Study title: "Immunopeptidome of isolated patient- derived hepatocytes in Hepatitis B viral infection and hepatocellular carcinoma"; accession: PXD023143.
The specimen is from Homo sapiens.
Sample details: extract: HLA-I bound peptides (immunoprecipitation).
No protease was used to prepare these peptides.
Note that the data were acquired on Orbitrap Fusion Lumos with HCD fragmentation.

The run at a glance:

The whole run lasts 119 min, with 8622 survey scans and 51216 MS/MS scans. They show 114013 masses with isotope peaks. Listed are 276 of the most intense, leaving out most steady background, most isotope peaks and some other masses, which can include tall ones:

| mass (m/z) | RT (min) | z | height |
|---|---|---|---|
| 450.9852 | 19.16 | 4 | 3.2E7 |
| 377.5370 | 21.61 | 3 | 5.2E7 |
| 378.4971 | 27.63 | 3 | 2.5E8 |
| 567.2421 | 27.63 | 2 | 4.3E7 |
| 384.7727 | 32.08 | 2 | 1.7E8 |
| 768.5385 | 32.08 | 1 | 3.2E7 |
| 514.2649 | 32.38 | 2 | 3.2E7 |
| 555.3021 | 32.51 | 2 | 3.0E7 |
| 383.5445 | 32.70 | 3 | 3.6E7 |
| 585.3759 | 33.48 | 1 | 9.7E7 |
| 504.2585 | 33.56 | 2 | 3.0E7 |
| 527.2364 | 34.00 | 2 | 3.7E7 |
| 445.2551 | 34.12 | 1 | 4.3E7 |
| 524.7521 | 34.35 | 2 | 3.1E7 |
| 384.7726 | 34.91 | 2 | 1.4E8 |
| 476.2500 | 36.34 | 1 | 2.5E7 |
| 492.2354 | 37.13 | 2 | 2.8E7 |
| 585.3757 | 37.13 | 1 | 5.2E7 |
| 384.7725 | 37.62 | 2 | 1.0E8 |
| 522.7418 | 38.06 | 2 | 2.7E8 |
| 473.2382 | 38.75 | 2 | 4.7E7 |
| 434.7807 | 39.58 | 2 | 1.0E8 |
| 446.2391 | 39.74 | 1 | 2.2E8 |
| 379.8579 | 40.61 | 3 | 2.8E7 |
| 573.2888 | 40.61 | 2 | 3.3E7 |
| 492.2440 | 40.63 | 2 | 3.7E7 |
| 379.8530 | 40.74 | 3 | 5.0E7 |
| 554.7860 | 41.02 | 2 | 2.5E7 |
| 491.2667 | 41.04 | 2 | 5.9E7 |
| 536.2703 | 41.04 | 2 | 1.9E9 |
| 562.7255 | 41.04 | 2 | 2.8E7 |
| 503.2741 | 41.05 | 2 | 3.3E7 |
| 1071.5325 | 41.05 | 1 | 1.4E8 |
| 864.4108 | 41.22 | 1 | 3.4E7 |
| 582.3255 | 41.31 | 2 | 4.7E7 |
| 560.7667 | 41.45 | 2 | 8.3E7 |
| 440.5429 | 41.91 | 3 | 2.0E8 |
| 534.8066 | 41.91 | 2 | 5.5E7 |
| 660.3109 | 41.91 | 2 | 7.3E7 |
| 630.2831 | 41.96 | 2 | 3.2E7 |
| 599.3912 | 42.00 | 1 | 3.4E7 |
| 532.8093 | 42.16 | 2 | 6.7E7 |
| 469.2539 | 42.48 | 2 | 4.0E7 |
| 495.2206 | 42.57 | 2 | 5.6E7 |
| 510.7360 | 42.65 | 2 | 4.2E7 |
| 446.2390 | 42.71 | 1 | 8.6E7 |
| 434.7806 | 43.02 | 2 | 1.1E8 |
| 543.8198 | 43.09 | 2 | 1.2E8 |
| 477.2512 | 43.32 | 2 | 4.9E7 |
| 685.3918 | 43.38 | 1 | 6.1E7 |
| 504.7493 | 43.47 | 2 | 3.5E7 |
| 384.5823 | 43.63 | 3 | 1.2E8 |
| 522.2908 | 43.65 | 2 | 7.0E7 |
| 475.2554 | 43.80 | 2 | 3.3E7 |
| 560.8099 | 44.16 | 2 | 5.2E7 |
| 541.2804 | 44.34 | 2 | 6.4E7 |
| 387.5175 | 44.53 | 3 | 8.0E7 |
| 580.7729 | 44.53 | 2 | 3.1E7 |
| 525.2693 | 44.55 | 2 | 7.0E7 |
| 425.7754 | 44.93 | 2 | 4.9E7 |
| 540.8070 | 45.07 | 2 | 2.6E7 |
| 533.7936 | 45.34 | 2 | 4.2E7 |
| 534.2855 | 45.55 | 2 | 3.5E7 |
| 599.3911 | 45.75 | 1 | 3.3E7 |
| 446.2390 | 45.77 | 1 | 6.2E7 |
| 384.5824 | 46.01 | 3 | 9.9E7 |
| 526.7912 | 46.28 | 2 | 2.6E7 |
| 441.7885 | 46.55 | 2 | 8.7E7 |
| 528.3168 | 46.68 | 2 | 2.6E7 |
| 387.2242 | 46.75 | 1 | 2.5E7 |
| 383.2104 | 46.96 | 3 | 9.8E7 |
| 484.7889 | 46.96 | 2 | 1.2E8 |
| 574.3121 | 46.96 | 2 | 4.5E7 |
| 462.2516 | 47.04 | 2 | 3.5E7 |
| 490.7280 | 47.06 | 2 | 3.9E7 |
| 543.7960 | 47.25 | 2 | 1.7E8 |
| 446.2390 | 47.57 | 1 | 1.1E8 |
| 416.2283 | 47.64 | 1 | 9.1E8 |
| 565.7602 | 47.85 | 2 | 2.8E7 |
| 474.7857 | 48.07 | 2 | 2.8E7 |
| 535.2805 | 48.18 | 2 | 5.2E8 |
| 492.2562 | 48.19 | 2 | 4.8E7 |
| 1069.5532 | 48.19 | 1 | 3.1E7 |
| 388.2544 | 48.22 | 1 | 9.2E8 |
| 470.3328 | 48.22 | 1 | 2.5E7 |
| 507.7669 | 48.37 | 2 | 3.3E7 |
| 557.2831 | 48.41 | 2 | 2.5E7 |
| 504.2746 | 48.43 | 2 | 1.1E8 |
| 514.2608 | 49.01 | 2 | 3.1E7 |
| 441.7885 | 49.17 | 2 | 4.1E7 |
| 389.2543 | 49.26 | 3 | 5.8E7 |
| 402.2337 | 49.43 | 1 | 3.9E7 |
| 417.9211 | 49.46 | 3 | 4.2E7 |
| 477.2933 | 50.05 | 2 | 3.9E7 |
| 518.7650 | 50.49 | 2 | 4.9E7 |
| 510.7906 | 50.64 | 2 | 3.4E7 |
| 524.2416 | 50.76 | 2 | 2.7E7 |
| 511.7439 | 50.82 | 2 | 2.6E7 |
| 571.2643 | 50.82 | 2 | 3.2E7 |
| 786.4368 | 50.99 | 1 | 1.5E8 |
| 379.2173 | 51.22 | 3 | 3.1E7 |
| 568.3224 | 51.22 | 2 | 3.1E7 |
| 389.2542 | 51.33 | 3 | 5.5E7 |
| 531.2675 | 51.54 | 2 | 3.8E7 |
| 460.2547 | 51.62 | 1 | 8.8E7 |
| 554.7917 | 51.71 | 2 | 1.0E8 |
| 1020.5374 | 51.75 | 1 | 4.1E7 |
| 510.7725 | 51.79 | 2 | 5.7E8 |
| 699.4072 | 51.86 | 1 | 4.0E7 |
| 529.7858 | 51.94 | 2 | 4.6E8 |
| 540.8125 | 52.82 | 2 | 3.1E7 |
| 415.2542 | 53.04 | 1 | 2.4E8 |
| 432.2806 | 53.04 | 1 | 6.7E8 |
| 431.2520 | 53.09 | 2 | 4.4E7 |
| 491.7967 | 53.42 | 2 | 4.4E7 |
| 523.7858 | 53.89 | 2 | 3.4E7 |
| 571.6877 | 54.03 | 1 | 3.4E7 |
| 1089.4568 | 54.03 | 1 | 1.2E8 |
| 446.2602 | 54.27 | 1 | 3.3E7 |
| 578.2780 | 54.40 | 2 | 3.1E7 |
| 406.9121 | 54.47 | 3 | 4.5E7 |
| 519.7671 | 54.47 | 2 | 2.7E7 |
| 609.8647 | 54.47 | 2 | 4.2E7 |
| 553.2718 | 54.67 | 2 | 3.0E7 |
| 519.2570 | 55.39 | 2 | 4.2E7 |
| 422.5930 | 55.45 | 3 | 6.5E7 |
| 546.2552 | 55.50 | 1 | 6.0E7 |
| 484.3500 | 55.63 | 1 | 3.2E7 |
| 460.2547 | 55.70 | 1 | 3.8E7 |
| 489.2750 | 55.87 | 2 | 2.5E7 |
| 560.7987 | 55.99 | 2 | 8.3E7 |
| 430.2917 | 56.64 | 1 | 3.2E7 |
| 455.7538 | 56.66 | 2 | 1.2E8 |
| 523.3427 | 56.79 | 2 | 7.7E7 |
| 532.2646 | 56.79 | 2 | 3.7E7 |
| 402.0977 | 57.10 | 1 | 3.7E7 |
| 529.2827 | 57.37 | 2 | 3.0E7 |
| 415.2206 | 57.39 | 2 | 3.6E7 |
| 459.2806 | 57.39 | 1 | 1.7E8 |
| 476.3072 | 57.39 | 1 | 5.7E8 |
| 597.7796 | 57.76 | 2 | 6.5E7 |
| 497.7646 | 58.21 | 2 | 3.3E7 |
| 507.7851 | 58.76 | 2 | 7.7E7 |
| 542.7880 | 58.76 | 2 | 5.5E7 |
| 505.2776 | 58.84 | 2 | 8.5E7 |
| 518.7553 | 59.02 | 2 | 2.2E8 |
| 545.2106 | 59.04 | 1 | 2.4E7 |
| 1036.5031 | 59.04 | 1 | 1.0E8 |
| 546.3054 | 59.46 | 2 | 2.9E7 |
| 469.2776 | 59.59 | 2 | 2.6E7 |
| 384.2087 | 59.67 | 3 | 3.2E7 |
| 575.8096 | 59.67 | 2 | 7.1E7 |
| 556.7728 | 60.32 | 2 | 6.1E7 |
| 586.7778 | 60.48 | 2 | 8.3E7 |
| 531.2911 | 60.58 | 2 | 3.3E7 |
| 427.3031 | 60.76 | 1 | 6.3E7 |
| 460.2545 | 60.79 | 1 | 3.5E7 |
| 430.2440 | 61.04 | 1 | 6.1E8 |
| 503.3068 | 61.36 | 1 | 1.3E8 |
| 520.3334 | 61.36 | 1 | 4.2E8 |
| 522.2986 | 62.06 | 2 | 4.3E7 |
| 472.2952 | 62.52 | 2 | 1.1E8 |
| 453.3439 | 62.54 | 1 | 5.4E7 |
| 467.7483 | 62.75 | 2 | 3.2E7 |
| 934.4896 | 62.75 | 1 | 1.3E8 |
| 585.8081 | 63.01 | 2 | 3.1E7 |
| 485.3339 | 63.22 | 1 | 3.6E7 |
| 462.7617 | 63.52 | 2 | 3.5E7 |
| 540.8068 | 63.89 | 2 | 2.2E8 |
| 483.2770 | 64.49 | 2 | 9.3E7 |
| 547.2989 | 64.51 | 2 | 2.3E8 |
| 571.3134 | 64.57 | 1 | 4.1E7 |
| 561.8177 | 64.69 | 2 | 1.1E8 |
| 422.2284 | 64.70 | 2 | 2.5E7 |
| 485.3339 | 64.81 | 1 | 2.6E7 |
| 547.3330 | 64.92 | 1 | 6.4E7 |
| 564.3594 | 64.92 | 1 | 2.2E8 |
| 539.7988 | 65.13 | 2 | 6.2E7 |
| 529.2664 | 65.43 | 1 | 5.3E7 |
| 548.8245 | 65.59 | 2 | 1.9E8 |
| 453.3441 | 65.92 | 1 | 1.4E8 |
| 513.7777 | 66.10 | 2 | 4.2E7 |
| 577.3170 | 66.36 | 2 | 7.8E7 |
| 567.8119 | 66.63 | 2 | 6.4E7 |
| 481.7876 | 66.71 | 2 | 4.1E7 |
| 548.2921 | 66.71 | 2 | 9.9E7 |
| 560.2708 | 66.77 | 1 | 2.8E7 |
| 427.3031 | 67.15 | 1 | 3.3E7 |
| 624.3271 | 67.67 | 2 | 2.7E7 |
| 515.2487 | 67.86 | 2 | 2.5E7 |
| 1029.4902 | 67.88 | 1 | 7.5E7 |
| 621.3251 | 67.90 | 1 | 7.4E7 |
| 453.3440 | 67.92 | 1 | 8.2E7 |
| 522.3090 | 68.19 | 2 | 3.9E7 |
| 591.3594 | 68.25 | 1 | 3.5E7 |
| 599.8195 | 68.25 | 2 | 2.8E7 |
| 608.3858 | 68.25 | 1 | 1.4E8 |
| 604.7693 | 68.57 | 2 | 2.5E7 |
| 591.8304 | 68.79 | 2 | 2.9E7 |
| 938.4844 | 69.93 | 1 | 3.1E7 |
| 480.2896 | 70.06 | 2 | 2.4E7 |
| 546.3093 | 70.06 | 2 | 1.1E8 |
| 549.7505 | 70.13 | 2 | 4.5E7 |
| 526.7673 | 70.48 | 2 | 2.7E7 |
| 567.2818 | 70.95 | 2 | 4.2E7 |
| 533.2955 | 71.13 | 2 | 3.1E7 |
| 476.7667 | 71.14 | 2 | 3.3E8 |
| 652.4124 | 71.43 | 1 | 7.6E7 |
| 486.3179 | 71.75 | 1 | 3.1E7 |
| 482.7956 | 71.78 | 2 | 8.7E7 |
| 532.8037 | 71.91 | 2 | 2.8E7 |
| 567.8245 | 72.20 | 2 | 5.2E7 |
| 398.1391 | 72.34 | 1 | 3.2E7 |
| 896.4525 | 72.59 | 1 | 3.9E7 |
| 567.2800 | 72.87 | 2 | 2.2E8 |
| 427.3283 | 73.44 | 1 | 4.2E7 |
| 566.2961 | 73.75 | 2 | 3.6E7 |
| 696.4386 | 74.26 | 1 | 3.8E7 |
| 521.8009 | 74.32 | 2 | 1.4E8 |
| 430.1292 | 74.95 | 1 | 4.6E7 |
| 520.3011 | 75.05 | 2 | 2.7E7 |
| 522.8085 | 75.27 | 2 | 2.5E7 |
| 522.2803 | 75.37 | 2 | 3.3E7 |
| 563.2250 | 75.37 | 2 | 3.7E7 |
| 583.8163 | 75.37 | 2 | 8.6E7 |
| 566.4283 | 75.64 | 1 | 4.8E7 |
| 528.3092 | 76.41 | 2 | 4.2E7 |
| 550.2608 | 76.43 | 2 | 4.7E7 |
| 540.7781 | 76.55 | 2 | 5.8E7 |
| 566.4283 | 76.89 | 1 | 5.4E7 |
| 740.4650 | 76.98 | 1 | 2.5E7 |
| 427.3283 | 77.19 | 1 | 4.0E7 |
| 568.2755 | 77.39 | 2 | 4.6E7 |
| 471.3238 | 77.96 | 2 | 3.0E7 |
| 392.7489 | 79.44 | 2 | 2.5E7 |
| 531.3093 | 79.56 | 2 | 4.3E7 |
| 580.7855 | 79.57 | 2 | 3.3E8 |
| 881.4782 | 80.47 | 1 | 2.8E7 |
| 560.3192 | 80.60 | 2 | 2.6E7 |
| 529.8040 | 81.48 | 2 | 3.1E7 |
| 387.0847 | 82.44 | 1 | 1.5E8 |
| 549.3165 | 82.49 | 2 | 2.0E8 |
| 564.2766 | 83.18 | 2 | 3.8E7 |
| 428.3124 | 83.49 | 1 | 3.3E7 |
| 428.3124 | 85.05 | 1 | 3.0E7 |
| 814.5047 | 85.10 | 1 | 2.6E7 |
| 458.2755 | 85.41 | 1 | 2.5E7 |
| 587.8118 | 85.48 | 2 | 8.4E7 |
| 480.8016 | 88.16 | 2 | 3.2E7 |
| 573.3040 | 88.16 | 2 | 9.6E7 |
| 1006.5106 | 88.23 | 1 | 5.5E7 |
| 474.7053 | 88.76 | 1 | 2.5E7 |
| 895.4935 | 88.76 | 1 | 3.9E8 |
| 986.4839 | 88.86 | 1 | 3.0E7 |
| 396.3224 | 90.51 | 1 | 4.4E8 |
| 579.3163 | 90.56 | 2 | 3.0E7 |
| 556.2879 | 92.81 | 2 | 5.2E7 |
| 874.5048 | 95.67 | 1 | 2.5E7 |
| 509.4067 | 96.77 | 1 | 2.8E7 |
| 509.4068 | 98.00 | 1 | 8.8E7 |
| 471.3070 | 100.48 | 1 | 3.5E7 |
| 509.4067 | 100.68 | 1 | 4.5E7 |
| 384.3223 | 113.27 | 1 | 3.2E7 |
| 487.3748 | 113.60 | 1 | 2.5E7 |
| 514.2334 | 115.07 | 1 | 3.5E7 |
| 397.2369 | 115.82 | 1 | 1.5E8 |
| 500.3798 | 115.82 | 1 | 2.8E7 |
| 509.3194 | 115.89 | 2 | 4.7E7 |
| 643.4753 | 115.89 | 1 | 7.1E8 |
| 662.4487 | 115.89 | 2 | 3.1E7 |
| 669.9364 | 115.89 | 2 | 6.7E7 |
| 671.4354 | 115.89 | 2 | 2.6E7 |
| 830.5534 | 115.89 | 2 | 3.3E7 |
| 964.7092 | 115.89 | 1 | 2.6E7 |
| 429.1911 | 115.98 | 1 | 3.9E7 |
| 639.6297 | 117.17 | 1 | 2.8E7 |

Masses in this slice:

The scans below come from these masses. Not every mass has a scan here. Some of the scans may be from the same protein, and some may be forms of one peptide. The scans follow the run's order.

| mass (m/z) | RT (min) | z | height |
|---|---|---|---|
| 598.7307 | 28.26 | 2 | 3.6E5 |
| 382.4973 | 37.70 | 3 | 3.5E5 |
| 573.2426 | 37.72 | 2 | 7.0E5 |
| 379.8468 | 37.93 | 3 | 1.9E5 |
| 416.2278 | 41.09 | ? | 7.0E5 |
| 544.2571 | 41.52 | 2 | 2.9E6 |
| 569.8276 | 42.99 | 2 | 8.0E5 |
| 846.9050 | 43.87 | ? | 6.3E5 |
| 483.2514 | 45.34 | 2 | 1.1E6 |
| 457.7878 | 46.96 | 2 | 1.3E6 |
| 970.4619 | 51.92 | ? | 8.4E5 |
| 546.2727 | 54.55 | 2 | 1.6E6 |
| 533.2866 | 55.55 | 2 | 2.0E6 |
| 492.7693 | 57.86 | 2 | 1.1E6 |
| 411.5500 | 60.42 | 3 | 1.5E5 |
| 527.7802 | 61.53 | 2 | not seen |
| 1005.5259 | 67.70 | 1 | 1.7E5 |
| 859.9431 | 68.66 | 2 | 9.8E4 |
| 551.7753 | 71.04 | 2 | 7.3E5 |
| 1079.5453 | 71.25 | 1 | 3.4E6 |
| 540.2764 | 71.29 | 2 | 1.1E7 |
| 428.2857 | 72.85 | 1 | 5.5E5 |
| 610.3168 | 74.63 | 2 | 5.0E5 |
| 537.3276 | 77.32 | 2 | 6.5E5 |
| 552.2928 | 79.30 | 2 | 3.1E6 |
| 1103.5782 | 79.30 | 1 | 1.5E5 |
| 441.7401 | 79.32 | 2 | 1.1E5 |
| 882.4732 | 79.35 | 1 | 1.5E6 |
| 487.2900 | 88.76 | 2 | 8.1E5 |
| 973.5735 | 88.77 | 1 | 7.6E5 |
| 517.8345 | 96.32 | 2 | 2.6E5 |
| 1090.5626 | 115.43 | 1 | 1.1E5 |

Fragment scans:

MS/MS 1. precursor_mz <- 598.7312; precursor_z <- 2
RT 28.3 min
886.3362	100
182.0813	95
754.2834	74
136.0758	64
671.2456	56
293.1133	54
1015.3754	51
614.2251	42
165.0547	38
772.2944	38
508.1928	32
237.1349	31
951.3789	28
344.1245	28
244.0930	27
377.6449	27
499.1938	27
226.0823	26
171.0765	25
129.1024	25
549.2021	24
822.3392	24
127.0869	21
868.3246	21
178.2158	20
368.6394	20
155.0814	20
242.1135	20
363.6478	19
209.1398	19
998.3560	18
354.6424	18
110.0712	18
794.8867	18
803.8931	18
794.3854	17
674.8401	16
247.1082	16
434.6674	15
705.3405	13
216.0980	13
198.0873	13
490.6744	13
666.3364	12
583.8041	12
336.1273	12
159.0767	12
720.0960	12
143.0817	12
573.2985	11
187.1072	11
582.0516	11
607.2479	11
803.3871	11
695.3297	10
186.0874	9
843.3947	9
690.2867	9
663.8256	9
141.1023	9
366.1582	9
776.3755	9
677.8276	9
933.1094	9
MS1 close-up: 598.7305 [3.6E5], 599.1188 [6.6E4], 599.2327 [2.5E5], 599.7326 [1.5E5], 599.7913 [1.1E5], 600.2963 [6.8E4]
Best match: HVM[Oxidation]DDGTNEY
Estimated confidence: 0.99
Source protein: Pecanex-like protein 1 (PCNX1, Q96RV3)
Ion assignments: [(110.0712, "immonium H"), (136.0758, "immonium Y"), (159.0767, "internal-GT"), (182.0813, "y1"), (198.0873, "internal-TN-H2O"), (209.1398, "a2"), (216.0980, "internal-TN"), (226.0823, "internal-NE-H2O"), (237.1349, "b2"), (244.0930, "internal-NE"), (293.1133, "y2-H2O"), (336.1273, "b6++"), (366.1582, "b3-H2O"), (377.6449, "b7-H2O++"), (434.6674, "b8-H2O++"), (499.1938, "b4"), (508.1928, "b9++"), (607.2479, "b6-CH4SO"), (614.2251, "b5"), (671.2456, "b6"), (754.2834, "b7-H2O"), (772.2944, "b7"), (822.3392, "b8-CH4SO"), (868.3246, "b8-H2O"), (886.3362, "b8"), (951.3789, "b9-CH4SO"), (998.3560, "b9-NH3"), (1015.3754, "b9")]

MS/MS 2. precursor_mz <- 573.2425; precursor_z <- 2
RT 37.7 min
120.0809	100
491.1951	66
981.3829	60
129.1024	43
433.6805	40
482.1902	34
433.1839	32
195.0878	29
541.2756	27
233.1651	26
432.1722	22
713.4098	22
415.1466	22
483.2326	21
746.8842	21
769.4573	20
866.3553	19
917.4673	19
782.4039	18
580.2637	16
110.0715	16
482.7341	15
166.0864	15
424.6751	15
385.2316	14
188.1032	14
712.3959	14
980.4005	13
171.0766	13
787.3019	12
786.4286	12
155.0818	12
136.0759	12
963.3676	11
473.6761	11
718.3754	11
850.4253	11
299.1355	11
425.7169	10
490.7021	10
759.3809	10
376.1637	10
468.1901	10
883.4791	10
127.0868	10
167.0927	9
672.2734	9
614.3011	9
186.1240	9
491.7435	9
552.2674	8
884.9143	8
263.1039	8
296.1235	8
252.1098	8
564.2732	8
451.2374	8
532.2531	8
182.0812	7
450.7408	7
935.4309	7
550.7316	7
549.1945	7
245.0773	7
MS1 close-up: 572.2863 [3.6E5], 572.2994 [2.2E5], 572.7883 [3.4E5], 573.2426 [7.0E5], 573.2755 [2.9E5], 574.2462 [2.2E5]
Best match: GHTHFGNDNF
Estimated confidence: 0.99
Source protein: Metal cation symporter ZIP8 (SLC39A8, Q9C0K1)
Ion assignments: [(110.0715, "immonium H"), (120.0809, "immonium F"), (166.0864, "y1"), (167.0927, "a2"), (195.0878, "b2"), (263.1039, "y2-NH3"), (376.1637, "b7++"), (424.6751, "b8-H2O++"), (433.6805, "b8++"), (482.1902, "b9-NH3++"), (490.7021, "b9++"), (549.1945, "y5-NH3"), (552.2674, "a5"), (580.2637, "b5"), (866.3553, "b8"), (963.3676, "b9-NH3"), (980.4005, "b9")]

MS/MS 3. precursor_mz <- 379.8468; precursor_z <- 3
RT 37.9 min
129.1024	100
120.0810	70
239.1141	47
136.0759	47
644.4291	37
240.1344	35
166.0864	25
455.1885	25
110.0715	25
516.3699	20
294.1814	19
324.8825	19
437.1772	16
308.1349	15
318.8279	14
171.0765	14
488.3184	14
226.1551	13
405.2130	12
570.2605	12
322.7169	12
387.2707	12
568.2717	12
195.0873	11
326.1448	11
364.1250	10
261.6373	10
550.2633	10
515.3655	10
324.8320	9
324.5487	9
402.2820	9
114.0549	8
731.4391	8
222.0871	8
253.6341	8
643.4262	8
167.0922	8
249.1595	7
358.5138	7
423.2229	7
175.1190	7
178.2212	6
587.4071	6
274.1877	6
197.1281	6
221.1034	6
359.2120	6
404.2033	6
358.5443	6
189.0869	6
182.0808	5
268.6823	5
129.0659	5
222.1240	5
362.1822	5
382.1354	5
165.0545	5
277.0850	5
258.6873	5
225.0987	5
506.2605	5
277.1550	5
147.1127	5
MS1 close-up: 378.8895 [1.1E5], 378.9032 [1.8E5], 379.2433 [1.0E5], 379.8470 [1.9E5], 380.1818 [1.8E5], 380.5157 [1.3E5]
Best match: THSELM[Oxidation]EKF
Estimated confidence: 0.99
Source protein: BCL-6 corepressor (BCOR, Q6W2J9)
Ion assignments: [(110.0715, "immonium H"), (120.0810, "immonium F"), (166.0864, "y1"), (221.1034, "b2-H2O"), (239.1141, "b2"), (277.1550, "y2-NH3"), (294.1814, "y2"), (308.1349, "b3-H2O"), (326.1448, "b3"), (358.5138, "parent-CH4SO+++"), (405.2130, "y3-H2O"), (423.2229, "y3"), (437.1772, "b4-H2O"), (455.1885, "b4"), (506.2605, "y4-CH4SO"), (550.2633, "b5-H2O"), (568.2717, "b5"), (570.2605, "y4")]

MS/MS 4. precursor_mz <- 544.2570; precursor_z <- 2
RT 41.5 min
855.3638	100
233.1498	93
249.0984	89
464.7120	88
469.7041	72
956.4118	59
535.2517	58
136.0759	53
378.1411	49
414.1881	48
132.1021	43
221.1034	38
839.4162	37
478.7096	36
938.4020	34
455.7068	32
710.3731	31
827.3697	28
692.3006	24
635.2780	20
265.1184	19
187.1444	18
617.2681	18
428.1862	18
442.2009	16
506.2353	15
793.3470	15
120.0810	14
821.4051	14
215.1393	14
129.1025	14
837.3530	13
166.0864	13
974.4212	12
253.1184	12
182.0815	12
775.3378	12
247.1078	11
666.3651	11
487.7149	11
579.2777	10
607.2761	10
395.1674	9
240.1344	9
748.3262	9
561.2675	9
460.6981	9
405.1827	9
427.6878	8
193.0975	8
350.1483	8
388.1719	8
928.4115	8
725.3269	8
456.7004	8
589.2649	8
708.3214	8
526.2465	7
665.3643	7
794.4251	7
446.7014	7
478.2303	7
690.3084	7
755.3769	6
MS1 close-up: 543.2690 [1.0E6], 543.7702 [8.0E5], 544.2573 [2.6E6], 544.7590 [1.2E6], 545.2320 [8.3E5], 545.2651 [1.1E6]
Best match: [Gln->pyro-Glu]-QHEKEGYTI
Estimated confidence: 0.99
Source protein: Clustered mitochondria protein homolog (CLUH, O75153)
Ion assignments: [(132.1021, "y1"), (136.0759, "immonium Y"), (215.1393, "y2-H2O"), (221.1034, "a2"), (233.1498, "y2"), (247.1078, "internal-YT-H2O"), (249.0984, "b2"), (265.1184, "internal-YT"), (350.1483, "a3"), (378.1411, "b3"), (428.1862, "b7++"), (469.7041, "b8-H2O++"), (478.2303, "internal-KEGY"), (478.7096, "b8++"), (506.2353, "b4"), (535.2517, "parent-H2O++"), (617.2681, "b5-H2O"), (635.2780, "b5"), (692.3006, "b6"), (710.3731, "y6"), (821.4051, "y7-H2O"), (827.3697, "a7"), (837.3530, "b7-H2O"), (839.4162, "y7"), (855.3638, "b7"), (928.4115, "a8"), (938.4020, "b8-H2O"), (956.4118, "b8")]

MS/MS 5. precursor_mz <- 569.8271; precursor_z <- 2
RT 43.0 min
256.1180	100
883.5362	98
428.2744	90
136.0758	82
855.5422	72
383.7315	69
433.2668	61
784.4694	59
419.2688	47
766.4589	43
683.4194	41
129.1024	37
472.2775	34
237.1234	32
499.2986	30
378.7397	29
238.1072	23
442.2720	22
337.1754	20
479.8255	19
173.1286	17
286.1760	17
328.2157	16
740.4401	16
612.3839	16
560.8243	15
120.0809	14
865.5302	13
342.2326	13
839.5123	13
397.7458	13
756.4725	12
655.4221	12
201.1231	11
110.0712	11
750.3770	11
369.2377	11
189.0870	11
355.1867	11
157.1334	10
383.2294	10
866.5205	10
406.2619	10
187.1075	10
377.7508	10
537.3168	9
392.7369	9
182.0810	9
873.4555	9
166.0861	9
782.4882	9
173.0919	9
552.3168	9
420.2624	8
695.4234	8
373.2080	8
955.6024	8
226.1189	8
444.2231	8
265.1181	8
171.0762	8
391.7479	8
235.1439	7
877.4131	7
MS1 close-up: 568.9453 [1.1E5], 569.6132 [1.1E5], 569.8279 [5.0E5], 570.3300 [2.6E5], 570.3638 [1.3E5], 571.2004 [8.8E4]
Best match: no peptide assigned

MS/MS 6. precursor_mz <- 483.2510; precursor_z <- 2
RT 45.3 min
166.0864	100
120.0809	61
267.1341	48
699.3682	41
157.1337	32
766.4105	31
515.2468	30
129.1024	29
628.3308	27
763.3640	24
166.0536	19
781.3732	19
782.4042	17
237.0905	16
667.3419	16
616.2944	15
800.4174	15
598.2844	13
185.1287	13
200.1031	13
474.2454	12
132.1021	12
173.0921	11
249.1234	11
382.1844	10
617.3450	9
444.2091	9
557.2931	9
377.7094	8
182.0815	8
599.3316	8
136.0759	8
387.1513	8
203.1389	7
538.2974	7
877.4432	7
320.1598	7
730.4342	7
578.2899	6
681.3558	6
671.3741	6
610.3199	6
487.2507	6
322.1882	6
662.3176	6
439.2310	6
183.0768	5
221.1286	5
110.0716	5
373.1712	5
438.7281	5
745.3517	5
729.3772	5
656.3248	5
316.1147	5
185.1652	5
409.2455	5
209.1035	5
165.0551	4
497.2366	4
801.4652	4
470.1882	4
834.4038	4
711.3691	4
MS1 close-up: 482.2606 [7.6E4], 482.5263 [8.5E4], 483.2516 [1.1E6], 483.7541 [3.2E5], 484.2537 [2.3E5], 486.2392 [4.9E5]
Best match: ALKEDAATF
Estimated confidence: 0.99
Source protein: Protein bicaudal D homolog 2 (BICD2, Q8TD16) (or a close relative)
Ion assignments: [(120.0809, "immonium F"), (157.1337, "a2"), (166.0864, "y1"), (173.0921, "internal-AT"), (185.1287, "b2"), (249.1234, "y2-H2O"), (267.1341, "y2"), (316.1147, "internal-EDA"), (320.1598, "y3-H2O"), (373.1712, "internal-KED"), (382.1844, "y7-H2O++"), (387.1513, "internal-EDAA"), (438.7281, "y8-H2O++"), (444.2091, "internal-KEDA"), (474.2454, "parent-H2O++"), (557.2931, "b5"), (610.3199, "b6-H2O"), (628.3308, "b6"), (671.3741, "a7"), (681.3558, "b7-H2O"), (699.3682, "b7"), (763.3640, "y7-H2O"), (781.3732, "y7"), (782.4042, "b8-H2O"), (800.4174, "b8")]

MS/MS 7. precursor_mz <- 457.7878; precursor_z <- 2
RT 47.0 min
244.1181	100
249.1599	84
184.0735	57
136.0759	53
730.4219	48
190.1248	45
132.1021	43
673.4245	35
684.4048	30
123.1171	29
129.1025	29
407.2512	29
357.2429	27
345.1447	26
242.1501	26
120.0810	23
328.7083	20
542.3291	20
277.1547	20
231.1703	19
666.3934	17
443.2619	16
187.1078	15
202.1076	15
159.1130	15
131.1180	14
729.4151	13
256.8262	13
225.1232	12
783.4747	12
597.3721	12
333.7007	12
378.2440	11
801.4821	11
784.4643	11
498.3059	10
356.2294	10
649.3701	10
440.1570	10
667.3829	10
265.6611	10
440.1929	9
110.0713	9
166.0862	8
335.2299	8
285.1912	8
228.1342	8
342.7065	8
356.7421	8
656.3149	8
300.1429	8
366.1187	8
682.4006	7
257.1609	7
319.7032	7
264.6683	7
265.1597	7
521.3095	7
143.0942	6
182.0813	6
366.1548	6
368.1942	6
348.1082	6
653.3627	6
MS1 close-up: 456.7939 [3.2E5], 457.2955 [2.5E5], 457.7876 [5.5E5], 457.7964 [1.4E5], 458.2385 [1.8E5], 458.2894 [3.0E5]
Best match: LQKQVSVL
Estimated confidence: 0.99
Source protein: Protein bicaudal D homolog 2 (BICD2, Q8TD16)
Ion assignments: [(132.1021, "y1"), (225.1232, "b2-NH3"), (231.1703, "y2"), (242.1501, "b2"), (333.7007, "b6-H2O++"), (342.7065, "b6++"), (356.2294, "internal-KQV"), (443.2619, "internal-KQVS"), (498.3059, "b4"), (597.3721, "b5"), (666.3934, "b6-H2O"), (667.3829, "b6-NH3"), (673.4245, "y6"), (684.4048, "b6"), (783.4747, "b7"), (784.4643, "y7-NH3"), (801.4821, "y7")]

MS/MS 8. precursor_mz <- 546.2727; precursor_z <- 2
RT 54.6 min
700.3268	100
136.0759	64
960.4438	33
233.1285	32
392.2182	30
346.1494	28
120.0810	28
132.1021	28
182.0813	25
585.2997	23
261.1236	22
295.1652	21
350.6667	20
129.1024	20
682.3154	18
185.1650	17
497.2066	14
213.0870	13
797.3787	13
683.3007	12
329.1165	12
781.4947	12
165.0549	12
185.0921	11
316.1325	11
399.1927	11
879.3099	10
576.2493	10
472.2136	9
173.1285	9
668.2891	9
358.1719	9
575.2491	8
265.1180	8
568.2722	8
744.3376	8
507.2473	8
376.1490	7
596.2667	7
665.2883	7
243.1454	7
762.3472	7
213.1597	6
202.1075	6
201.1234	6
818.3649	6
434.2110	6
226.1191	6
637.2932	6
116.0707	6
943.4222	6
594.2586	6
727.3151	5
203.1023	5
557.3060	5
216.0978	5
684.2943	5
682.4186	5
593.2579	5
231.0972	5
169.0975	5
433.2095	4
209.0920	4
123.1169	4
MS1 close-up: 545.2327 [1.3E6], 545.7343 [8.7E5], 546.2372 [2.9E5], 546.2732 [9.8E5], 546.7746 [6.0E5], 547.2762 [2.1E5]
Best match: NKDNIDPYI
Estimated confidence: 0.99
Source protein: Cytochrome P450 3A4 (CYP3A4, P08684) (or a close relative)
Ion assignments: [(132.1021, "y1"), (136.0759, "immonium Y"), (185.0921, "internal-DP-CO"), (213.0870, "internal-DP"), (226.1191, "b2-NH3"), (233.1285, "internal-PY-CO"), (243.1454, "b2"), (261.1236, "internal-PY"), (295.1652, "y2"), (350.6667, "b6++"), (358.1719, "b3"), (376.1490, "internal-DPY"), (392.2182, "y3"), (399.1927, "b7++"), (472.2136, "b4"), (507.2473, "y4"), (557.3060, "a5"), (568.2722, "b5-NH3"), (585.2997, "b5"), (682.3154, "b6-H2O"), (683.3007, "b6-NH3"), (700.3268, "b6"), (797.3787, "b7"), (943.4222, "b8-NH3"), (960.4438, "b8")]

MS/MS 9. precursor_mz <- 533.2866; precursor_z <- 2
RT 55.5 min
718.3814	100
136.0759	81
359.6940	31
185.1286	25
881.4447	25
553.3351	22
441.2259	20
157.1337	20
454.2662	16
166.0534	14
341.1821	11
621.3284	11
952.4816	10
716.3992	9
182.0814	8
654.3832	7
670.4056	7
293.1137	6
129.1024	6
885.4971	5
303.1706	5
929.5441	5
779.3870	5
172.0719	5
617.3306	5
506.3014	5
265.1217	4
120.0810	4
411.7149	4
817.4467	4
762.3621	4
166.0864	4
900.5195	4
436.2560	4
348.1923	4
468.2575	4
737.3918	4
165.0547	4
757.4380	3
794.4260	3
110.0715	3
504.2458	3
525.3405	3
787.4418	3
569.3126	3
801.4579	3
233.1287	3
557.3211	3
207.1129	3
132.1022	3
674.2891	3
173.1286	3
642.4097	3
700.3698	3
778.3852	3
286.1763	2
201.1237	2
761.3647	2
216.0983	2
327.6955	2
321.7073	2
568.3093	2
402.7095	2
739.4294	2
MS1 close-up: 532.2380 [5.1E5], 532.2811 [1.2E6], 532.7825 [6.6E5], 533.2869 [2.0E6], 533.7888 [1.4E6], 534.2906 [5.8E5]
Best match: LAYPDKLVM[Oxidation]
Estimated confidence: 0.99
Source protein: Conserved oligomeric Golgi complex subunit 3 (COG3, Q96JB2)
Ion assignments: [(136.0759, "immonium Y"), (157.1337, "a2"), (166.0534, "y1"), (185.1286, "b2"), (201.1237, "y2-CH4SO"), (265.1217, "y2"), (327.6955, "y6-CH4SO++"), (341.1821, "internal-PDK"), (348.1923, "b3"), (359.6940, "y6++"), (441.2259, "y7++"), (454.2662, "internal-PDKL"), (504.2458, "internal-YPDK"), (506.3014, "y4"), (553.3351, "internal-PDKLV"), (621.3284, "y5"), (654.3832, "y6-CH4SO"), (700.3698, "y6-H2O"), (718.3814, "y6"), (801.4579, "b7"), (817.4467, "y7-CH4SO"), (881.4447, "y7"), (900.5195, "b8"), (952.4816, "y8")]

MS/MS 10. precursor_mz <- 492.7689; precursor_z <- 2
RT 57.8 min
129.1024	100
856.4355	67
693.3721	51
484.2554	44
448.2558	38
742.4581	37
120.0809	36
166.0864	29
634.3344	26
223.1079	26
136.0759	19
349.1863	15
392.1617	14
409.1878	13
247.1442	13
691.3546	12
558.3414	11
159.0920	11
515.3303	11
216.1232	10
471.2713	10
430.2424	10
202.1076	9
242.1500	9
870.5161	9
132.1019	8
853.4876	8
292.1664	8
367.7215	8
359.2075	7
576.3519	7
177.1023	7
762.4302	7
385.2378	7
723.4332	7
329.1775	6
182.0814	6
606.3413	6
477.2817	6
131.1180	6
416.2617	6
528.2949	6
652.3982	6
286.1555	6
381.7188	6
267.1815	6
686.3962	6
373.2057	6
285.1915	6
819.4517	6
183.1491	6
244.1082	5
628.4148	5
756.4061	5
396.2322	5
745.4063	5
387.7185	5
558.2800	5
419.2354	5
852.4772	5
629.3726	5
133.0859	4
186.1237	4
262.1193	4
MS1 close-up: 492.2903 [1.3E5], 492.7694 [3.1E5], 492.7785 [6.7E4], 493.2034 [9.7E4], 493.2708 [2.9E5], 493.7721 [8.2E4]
Best match: KYGKVWGF
Estimated confidence: 0.99
Source protein: Cytochrome P450 3A4 (CYP3A4, P08684)
Ion assignments: [(120.0809, "immonium F"), (136.0759, "immonium Y"), (159.0920, "immonium W"), (166.0864, "y1"), (186.1237, "internal-GK"), (223.1079, "y2"), (244.1082, "internal-WG"), (285.1915, "internal-GKV"), (286.1555, "internal-VW"), (292.1664, "b2"), (349.1863, "b3"), (373.2057, "b6-NH3++"), (381.7188, "b6++"), (409.1878, "y3"), (448.2558, "internal-YGKV"), (471.2713, "internal-GKVW"), (477.2817, "b4"), (484.2554, "parent-NH3++"), (558.3414, "b5-H2O"), (576.3519, "b5"), (693.3721, "y6"), (745.4063, "b6-NH3"), (762.4302, "b6"), (819.4517, "b7"), (856.4355, "y7")]

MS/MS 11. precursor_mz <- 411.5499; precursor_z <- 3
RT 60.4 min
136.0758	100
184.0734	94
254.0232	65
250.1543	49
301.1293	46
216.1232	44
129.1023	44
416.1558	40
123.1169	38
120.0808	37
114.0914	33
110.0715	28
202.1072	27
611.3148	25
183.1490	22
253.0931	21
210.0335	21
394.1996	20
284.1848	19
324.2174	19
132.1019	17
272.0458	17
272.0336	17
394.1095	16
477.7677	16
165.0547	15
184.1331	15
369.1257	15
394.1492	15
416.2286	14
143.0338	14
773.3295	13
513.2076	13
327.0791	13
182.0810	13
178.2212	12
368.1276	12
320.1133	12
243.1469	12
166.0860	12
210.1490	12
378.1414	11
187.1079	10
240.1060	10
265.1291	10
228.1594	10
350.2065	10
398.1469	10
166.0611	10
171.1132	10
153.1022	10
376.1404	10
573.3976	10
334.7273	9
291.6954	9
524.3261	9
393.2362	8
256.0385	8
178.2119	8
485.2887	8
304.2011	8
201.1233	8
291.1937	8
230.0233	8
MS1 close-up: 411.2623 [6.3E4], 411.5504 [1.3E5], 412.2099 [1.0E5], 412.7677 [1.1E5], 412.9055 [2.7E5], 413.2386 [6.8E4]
Best match: YHDPM[Oxidation]LKLSI
Estimated confidence: 0.99
Source protein: Neuroepithelial cell-transforming gene 1 protein (NET1, Q7Z628) (or a close relative)
Ion assignments: [(110.0715, "immonium H"), (114.0914, "y1-H2O"), (132.1019, "y1"), (136.0758, "immonium Y"), (201.1233, "y2-H2O"), (301.1293, "b2"), (398.1469, "b3-H2O"), (416.1558, "b3"), (513.2076, "b4"), (573.3976, "y5"), (773.3295, "b6")]

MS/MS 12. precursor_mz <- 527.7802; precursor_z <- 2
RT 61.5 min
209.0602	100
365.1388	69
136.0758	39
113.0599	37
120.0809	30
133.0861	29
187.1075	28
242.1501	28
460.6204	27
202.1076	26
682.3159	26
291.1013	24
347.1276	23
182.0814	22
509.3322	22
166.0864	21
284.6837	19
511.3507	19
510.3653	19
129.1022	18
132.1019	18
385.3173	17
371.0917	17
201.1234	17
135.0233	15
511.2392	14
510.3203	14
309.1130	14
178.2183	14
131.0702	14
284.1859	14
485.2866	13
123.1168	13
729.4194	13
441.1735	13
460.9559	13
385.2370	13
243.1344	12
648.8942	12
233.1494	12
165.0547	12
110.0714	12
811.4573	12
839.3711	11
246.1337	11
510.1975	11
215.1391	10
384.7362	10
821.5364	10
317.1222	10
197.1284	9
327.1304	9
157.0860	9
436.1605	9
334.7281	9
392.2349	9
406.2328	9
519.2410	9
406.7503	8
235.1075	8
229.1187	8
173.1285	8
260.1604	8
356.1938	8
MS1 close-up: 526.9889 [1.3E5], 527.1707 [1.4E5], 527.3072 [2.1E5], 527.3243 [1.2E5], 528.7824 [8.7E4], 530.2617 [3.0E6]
Best match: IQNPNDIQL
Estimated confidence: 0.90
Source protein: CYFIP-related Rac1 interactor A (CYRIA, Q9H0Q0)
Ion assignments: [(132.1019, "y1"), (242.1501, "b2"), (243.1344, "y2-NH3"), (260.1604, "y2"), (356.1938, "b3"), (682.3159, "b6")]

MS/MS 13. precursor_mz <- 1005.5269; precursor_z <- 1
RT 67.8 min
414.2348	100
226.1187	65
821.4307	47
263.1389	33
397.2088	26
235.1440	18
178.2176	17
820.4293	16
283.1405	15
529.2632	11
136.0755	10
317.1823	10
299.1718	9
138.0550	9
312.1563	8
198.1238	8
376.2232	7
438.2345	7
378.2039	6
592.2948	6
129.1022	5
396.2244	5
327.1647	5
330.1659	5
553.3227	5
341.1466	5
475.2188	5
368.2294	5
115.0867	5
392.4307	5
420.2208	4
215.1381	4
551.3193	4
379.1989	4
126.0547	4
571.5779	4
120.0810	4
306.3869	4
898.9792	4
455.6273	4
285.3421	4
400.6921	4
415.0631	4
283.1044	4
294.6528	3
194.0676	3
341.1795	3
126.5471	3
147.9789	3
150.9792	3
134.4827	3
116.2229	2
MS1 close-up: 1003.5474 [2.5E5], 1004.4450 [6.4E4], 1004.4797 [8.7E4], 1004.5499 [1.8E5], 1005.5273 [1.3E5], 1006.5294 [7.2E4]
Best match: VYLTDPQGL
Estimated confidence: 0.99
Source protein: L-fucose kinase (FCSK, Q8N0W3)
Ion assignments: [(136.0755, "immonium Y"), (235.1440, "a2"), (263.1389, "b2"), (283.1405, "internal-PQG"), (299.1718, "y3-H2O"), (312.1563, "internal-LTD-H2O"), (317.1823, "y3"), (330.1659, "internal-LTD"), (341.1466, "internal-DPQ"), (376.2232, "b3"), (378.2039, "internal-YLT"), (396.2244, "y4-H2O"), (397.2088, "y4-NH3"), (414.2348, "y4"), (529.2632, "y5"), (592.2948, "b5")]

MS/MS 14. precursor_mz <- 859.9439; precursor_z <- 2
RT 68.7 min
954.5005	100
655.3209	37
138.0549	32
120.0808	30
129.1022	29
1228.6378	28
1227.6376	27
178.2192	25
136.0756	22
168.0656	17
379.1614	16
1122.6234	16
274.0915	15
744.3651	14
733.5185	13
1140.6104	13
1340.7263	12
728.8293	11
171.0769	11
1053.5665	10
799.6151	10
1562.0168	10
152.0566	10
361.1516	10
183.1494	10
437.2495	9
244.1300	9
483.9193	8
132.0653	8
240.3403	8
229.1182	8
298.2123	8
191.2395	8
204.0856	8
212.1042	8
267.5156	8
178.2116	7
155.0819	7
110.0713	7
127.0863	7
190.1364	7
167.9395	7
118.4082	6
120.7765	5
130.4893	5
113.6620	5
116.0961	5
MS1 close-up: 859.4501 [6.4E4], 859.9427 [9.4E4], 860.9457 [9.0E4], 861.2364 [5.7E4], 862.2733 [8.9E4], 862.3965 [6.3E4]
Best match: YSQISSVPIGYSHPAL
Estimated confidence: 0.90
Source protein: 4-aminobutyrate aminotransferase, mitochondrial (ABAT, P80404)
Ion assignments: [(110.0713, "immonium H"), (136.0756, "immonium Y"), (361.1516, "b3-H2O"), (379.1614, "b3"), (437.2495, "y4"), (655.3209, "internal-PIGYSH"), (744.3651, "y7"), (954.5005, "y9"), (1053.5665, "y10"), (1140.6104, "y11"), (1227.6376, "y12"), (1228.6378, "y12 iso1"), (1340.7263, "y13")]

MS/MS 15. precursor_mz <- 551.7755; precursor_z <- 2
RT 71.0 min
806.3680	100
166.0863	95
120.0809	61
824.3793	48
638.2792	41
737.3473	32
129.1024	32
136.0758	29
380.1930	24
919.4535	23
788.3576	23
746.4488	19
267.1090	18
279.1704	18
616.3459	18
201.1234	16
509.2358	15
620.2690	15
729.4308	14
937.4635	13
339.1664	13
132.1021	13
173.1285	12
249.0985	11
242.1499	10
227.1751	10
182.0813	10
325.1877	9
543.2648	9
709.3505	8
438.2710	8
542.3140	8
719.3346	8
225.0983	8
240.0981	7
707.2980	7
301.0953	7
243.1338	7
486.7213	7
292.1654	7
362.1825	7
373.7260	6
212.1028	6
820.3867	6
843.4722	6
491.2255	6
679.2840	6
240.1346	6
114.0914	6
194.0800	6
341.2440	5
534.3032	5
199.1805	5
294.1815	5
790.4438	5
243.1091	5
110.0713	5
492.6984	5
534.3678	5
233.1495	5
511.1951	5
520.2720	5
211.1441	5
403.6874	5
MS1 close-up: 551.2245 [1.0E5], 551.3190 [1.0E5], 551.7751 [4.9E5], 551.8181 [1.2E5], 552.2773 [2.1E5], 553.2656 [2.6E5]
Best match: EHIEEVSLF
Estimated confidence: 0.99
Source protein: Centrosomal protein of 135 kDa (CEP135, Q66GS9)
Ion assignments: [(110.0713, "immonium H"), (120.0809, "immonium F"), (166.0863, "y1"), (173.1285, "internal-SL-CO"), (201.1234, "internal-SL"), (243.1338, "internal-IE"), (249.0985, "b2-H2O"), (267.1090, "b2"), (279.1704, "y2"), (362.1825, "b3-H2O"), (380.1930, "b3"), (403.6874, "b7-H2O++"), (491.2255, "b4-H2O"), (509.2358, "b4"), (543.2648, "parent-NH3++"), (620.2690, "b5-H2O"), (638.2792, "b5"), (709.3505, "a6"), (719.3346, "b6-H2O"), (737.3473, "b6"), (806.3680, "b7-H2O"), (824.3793, "b7"), (919.4535, "b8-H2O"), (937.4635, "b8")]

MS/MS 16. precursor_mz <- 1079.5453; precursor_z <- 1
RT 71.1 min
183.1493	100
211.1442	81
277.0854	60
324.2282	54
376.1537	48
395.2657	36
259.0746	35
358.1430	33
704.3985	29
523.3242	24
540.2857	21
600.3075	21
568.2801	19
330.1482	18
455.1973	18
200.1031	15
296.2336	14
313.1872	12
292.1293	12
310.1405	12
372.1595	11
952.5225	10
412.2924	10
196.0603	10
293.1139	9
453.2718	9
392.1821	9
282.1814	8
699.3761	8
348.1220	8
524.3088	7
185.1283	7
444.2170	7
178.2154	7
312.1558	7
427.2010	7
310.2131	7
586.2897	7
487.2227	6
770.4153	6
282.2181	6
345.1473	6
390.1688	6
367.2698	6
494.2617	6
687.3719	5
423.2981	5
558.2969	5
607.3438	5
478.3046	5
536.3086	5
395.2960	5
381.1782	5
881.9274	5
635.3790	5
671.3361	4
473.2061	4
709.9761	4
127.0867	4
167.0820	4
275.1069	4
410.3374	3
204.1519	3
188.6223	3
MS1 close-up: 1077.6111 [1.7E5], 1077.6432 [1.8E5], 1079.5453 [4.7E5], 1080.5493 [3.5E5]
Best match: EM[Oxidation]VPIIAQY
Estimated confidence: 0.99
Source protein: Cytochrome P450 3A4 (CYP3A4, P08684) (or a close relative)
Ion assignments: [(277.0854, "b2"), (292.1293, "y2-H2O"), (310.1405, "y2"), (310.2131, "internal-VPI"), (312.1558, "b3-CH4SO"), (313.1872, "internal-IAQ"), (324.2282, "internal-PII"), (376.1537, "b3"), (381.1782, "y3"), (395.2657, "internal-PIIA"), (423.2981, "internal-VPII"), (455.1973, "b4-H2O"), (473.2061, "b4"), (494.2617, "y4"), (523.3242, "internal-PIIAQ"), (558.2969, "a5"), (568.2801, "b5-H2O"), (586.2897, "b5"), (607.3438, "y5"), (635.3790, "b6-CH4SO"), (687.3719, "y6-NH3"), (699.3761, "b6"), (704.3985, "y6"), (770.4153, "b7")]

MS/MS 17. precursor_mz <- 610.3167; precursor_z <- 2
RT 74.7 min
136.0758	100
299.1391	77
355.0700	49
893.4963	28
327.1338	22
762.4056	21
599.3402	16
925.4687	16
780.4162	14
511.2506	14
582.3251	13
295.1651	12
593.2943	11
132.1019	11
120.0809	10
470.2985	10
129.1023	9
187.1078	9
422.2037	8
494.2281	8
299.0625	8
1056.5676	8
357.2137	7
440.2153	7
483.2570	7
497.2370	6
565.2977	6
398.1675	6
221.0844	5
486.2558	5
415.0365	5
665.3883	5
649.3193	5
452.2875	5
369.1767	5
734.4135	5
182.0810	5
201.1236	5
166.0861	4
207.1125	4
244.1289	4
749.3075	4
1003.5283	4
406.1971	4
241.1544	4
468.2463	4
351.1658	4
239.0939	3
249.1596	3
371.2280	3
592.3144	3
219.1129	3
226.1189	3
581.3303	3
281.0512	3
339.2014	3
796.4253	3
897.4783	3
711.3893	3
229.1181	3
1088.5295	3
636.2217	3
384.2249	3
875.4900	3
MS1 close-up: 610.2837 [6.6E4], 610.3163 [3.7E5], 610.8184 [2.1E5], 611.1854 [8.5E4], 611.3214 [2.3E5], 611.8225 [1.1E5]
Best match: YYIDKLEYL
Estimated confidence: 0.99
Source protein: Neuroepithelial cell-transforming gene 1 protein (NET1, Q7Z628)
Ion assignments: [(132.1019, "y1"), (136.0758, "immonium Y"), (201.1236, "internal-ID-CO"), (229.1181, "internal-ID"), (244.1289, "internal-DK"), (295.1651, "y2"), (299.1391, "a2"), (327.1338, "b2"), (357.2137, "internal-IDK"), (371.2280, "internal-KLE"), (406.1971, "y3-H2O"), (422.2037, "b3-H2O"), (440.2153, "b3"), (470.2985, "internal-IDKL"), (486.2558, "internal-DKLE"), (665.3883, "y5"), (762.4056, "y6-H2O"), (780.4162, "y6"), (796.4253, "b6"), (875.4900, "y7-H2O"), (893.4963, "y7"), (925.4687, "b7"), (1056.5676, "y8"), (1088.5295, "b8")]

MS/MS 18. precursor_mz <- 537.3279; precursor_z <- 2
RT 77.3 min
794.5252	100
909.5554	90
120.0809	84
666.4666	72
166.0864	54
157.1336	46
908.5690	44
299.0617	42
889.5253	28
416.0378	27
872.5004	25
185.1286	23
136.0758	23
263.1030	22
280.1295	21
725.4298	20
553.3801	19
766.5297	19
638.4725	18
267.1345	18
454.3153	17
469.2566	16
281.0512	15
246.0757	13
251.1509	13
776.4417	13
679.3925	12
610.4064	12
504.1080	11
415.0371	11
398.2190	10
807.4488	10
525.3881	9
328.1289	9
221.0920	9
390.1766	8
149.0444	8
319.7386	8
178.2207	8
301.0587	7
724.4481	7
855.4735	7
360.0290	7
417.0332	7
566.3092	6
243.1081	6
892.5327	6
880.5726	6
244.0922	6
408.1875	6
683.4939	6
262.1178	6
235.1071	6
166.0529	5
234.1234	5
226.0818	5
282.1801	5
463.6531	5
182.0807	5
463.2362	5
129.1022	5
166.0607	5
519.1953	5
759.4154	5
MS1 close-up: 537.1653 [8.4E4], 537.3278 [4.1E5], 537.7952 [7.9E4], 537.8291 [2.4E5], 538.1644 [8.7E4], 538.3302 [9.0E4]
Best match: ALIRVLQNF
Estimated confidence: 0.99
Source protein: Cytochrome P450 3A4 (CYP3A4, P08684) (or a close relative)
Ion assignments: [(120.0809, "immonium F"), (157.1336, "a2"), (166.0864, "y1"), (185.1286, "b2"), (243.1081, "internal-QN"), (262.1178, "y2-H2O"), (263.1030, "y2-NH3"), (280.1295, "y2"), (390.1766, "y3-H2O"), (408.1875, "y3"), (454.3153, "b4"), (525.3881, "a5"), (553.3801, "b5"), (638.4725, "a6"), (666.4666, "b6"), (759.4154, "y6-NH3"), (766.5297, "a7"), (776.4417, "y6"), (794.5252, "b7"), (872.5004, "y7-NH3"), (880.5726, "a8"), (889.5253, "y7"), (908.5690, "b8")]
Likely also present: IHFAPLQTF, charge 2, m/z 537.29; its peaks: b2 251.1509, y2 267.1345, b3 398.2190, b4 469.2566, b5 566.3092, b6 679.3925, b7 807.4488

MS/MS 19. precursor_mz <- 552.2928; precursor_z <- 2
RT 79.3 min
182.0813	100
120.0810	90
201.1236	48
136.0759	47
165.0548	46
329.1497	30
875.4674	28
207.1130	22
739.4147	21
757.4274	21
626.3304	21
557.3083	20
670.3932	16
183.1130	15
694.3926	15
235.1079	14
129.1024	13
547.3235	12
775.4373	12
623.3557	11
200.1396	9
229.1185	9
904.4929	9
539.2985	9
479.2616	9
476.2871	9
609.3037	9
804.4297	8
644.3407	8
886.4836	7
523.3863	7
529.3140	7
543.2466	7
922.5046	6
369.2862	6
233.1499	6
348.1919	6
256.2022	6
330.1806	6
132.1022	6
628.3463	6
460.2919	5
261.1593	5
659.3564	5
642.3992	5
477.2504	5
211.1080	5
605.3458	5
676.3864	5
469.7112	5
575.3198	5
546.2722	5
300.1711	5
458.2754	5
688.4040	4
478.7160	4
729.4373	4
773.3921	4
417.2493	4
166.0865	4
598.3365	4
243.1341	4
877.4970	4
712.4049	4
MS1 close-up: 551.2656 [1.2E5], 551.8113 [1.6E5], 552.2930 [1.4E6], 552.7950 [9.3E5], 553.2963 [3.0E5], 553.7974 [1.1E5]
Best match: EVAKFLSFY
Estimated confidence: 0.99
Source protein: 1-aminocyclopropane-1-carboxylate synthase-like protein 1 (ACCS, Q96QU6)
Ion assignments: [(120.0810, "immonium F"), (136.0759, "immonium Y"), (182.0813, "y1"), (200.1396, "internal-AK"), (201.1236, "a2"), (207.1130, "internal-SF-CO"), (211.1080, "b2-H2O"), (229.1185, "b2"), (235.1079, "internal-SF"), (261.1593, "internal-FL"), (329.1497, "y2"), (330.1806, "internal-FLS-H2O"), (348.1919, "internal-FLS"), (460.2919, "internal-AKFL"), (476.2871, "internal-KFLS"), (479.2616, "y8-NH3++"), (547.3235, "a5"), (557.3083, "b5-H2O"), (575.3198, "b5"), (670.3932, "b6-H2O"), (688.4040, "b6"), (757.4274, "b7-H2O"), (775.4373, "b7"), (804.4297, "y6"), (875.4674, "y7"), (904.4929, "b8-H2O"), (922.5046, "b8")]

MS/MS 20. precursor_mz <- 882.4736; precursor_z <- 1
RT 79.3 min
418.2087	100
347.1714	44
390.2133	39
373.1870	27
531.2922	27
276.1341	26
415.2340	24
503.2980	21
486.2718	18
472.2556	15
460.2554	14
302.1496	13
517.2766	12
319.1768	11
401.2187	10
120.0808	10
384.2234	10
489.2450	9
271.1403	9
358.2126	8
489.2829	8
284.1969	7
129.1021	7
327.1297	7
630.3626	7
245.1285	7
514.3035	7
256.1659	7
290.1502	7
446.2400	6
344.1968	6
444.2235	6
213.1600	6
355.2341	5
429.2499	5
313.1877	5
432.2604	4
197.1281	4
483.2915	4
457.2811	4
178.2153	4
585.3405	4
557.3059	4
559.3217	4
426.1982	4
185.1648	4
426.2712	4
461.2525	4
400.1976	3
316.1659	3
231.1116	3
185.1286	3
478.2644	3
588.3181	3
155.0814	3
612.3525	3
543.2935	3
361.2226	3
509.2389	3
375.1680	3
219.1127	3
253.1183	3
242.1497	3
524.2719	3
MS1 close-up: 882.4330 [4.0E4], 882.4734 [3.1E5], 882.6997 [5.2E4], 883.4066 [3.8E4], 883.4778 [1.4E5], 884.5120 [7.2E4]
Best match: AGFAAIVAY
Estimated confidence: 0.98
Source protein: HIG1 domain family member 1A, mitochondrial (HIGD1A, Q9Y241)
Ion assignments: [(120.0808, "immonium F"), (253.1183, "y2"), (256.1659, "internal-AAI"), (276.1341, "b3"), (284.1969, "internal-AIV"), (290.1502, "internal-FAA"), (319.1768, "a4"), (347.1714, "b4"), (355.2341, "internal-AAIV"), (390.2133, "a5"), (400.1976, "b5-H2O"), (418.2087, "b5"), (503.2980, "a6"), (531.2922, "b6"), (612.3525, "b7-H2O"), (630.3626, "b7")]

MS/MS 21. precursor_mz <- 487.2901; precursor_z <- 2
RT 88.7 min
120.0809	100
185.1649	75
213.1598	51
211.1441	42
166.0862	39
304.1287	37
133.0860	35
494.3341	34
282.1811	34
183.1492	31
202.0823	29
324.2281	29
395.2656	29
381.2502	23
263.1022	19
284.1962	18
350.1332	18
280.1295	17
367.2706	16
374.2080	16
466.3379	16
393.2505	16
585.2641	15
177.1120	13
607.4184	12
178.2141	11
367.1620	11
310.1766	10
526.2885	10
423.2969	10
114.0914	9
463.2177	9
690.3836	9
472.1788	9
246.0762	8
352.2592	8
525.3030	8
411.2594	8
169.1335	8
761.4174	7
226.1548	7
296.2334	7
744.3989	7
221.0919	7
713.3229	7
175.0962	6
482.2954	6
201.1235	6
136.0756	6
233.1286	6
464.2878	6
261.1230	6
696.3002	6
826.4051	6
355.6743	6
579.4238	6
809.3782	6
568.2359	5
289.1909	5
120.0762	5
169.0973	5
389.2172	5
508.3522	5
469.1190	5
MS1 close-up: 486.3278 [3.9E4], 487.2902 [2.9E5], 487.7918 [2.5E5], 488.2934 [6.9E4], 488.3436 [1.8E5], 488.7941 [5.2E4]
Best match: VIAPIISNF
Estimated confidence: 0.99
Source protein: Solute carrier family 12 member 2 (SLC12A2, P55011)
Ion assignments: [(120.0809, "immonium F"), (166.0862, "y1"), (169.0973, "internal-AP"), (183.1492, "internal-PI-CO"), (185.1649, "a2"), (201.1235, "internal-IS"), (202.0823, "internal-SN"), (211.1441, "internal-PI"), (213.1598, "b2"), (263.1022, "y2-NH3"), (280.1295, "y2"), (282.1811, "internal-IAP"), (284.1962, "b3"), (324.2281, "internal-PII"), (350.1332, "y3-NH3"), (367.1620, "y3"), (381.2502, "b4"), (395.2656, "internal-IAPI"), (411.2594, "internal-PIIS"), (463.2177, "y4-NH3"), (466.3379, "a5"), (494.3341, "b5"), (525.3030, "internal-PIISN"), (579.4238, "a6"), (607.4184, "b6"), (690.3836, "y6"), (744.3989, "y7-NH3"), (761.4174, "y7")]

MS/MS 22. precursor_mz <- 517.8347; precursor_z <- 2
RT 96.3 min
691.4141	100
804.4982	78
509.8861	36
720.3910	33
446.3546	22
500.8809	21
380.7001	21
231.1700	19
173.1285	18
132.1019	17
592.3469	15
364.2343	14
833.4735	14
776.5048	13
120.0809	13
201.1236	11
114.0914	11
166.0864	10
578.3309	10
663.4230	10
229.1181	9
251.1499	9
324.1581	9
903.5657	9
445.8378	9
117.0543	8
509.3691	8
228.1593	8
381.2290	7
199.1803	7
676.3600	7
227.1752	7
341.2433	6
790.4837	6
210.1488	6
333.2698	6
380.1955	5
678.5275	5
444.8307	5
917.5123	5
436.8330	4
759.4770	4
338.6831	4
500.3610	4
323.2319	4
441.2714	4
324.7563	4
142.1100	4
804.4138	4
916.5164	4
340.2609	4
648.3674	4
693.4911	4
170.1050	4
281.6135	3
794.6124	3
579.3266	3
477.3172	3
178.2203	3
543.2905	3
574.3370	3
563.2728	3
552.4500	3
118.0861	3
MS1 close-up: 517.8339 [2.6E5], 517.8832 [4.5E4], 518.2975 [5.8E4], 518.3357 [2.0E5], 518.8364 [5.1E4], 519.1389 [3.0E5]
Best match: IHILDVLVL
Estimated confidence: 0.99
Source protein: Cap-specific mRNA (nucleoside-2'-O-)-methyltransferase 1 (CMTR1, Q8N1G2)
Ion assignments: [(114.0914, "y1-H2O"), (132.1019, "y1"), (231.1700, "y2"), (251.1499, "b2"), (364.2343, "b3"), (441.2714, "internal-ILDV"), (477.3172, "b4"), (574.3370, "b5-H2O"), (592.3469, "b5"), (663.4230, "a6"), (691.4141, "b6"), (776.5048, "a7"), (804.4982, "b7"), (903.5657, "b8")]

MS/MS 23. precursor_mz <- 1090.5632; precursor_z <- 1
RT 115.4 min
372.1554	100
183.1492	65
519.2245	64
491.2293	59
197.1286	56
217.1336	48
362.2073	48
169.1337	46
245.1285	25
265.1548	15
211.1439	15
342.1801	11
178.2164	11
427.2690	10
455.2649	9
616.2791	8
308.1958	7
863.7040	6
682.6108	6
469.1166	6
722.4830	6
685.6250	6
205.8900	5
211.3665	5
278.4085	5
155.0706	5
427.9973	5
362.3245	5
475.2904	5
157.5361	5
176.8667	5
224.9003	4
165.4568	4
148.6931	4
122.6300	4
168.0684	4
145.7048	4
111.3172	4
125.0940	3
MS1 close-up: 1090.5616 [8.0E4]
Best match: [Gln->pyro-Glu]-QYPFPLPVF
Estimated confidence: 0.99
Source protein: H/ACA ribonucleoprotein complex non-core subunit NAF1 (NAF1, Q96HR8)
Ion assignments: [(265.1548, "y2"), (308.1958, "internal-PLP"), (342.1801, "internal-PFP"), (362.2073, "y3"), (372.1554, "b3"), (455.2649, "internal-PFPL"), (475.2904, "y4"), (491.2293, "a4"), (519.2245, "b4"), (616.2791, "b5")]

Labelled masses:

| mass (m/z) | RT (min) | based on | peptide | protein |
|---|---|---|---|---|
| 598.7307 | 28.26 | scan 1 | HVM[Oxidation]DDGTNEY | PCNX1 |
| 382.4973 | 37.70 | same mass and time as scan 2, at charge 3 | GHTHFGNDNF | SLC39A8 |
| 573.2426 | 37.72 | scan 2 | GHTHFGNDNF | SLC39A8 |
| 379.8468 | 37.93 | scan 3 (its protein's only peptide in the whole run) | THSELM[Oxidation]EKF | BCOR (rests on one peptide) |
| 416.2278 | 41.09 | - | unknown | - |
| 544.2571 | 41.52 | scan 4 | [Gln->pyro-Glu]-QHEKEGYTI | CLUH |
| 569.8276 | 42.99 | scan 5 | unknown | - |
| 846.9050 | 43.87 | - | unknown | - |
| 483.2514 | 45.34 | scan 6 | ALKEDAATF | BICD2 (or a close relative) |
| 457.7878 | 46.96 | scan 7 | LQKQVSVL | BICD2 |
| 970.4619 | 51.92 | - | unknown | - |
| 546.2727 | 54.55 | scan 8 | NKDNIDPYI | CYP3A4 (or a close relative) |
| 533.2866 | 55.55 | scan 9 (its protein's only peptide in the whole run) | LAYPDKLVM[Oxidation] | COG3 (rests on one peptide) |
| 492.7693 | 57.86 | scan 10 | KYGKVWGF | CYP3A4 |
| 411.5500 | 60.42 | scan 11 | YHDPM[Oxidation]LKLSI | NET1 (or a close relative) |
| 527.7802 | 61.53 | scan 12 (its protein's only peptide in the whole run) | IQNPNDIQL | CYRIA (rests on one peptide) |
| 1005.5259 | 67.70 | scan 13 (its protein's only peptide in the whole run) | VYLTDPQGL | FCSK (rests on one peptide) |
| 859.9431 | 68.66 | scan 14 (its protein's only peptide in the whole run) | YSQISSVPIGYSHPAL | ABAT (rests on one peptide) |
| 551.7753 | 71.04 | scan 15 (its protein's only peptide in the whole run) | EHIEEVSLF | CEP135 (rests on one peptide) |
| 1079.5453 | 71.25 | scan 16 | EM[Oxidation]VPIIAQY | CYP3A4 (or a close relative) |
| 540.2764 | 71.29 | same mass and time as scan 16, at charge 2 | EM[Oxidation]VPIIAQY | CYP3A4 (or a close relative) |
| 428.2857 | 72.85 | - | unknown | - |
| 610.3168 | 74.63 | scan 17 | YYIDKLEYL | NET1 |
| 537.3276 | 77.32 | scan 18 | ALIRVLQNF | CYP3A4 (or a close relative) |
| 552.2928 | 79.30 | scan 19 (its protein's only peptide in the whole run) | EVAKFLSFY | ACCS (rests on one peptide) |
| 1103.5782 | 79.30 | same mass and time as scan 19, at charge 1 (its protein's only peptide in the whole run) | EVAKFLSFY | ACCS (rests on one peptide) |
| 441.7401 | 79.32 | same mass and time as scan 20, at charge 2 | AGFAAIVAY | HIGD1A |
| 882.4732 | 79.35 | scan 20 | AGFAAIVAY | HIGD1A |
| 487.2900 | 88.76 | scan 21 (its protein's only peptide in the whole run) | VIAPIISNF | SLC12A2 (rests on one peptide) |
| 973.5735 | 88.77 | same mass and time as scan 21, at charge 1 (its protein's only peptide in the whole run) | VIAPIISNF | SLC12A2 (rests on one peptide) |
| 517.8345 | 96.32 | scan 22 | IHILDVLVL | CMTR1 |
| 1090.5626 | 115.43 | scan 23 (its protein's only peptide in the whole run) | [Gln->pyro-Glu]-QYPFPLPVF | NAF1 (rests on one peptide) |

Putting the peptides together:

- Scans 6 and 7: 2 peptides of Protein bicaudal D homolog 2 (BICD2, Q8TD16). These scans cover residues 191-198 and 735-743 of its 824 residues. 1 of the peptides could also come from a close relative.
- Scans 8, 10, 16 and 18: 4 peptides of Cytochrome P450 3A4 (CYP3A4, P08684). These scans cover residues 67-74, 144-152, 423-431 and 455-463 of its 503 residues. 3 of the peptides could also come from a close relative.
- Scans 11 and 17: 2 peptides of Neuroepithelial cell-transforming gene 1 protein (NET1, Q7Z628). These scans cover residues 200-209 and 364-372 of its 596 residues. 1 of the peptides could also come from a close relative.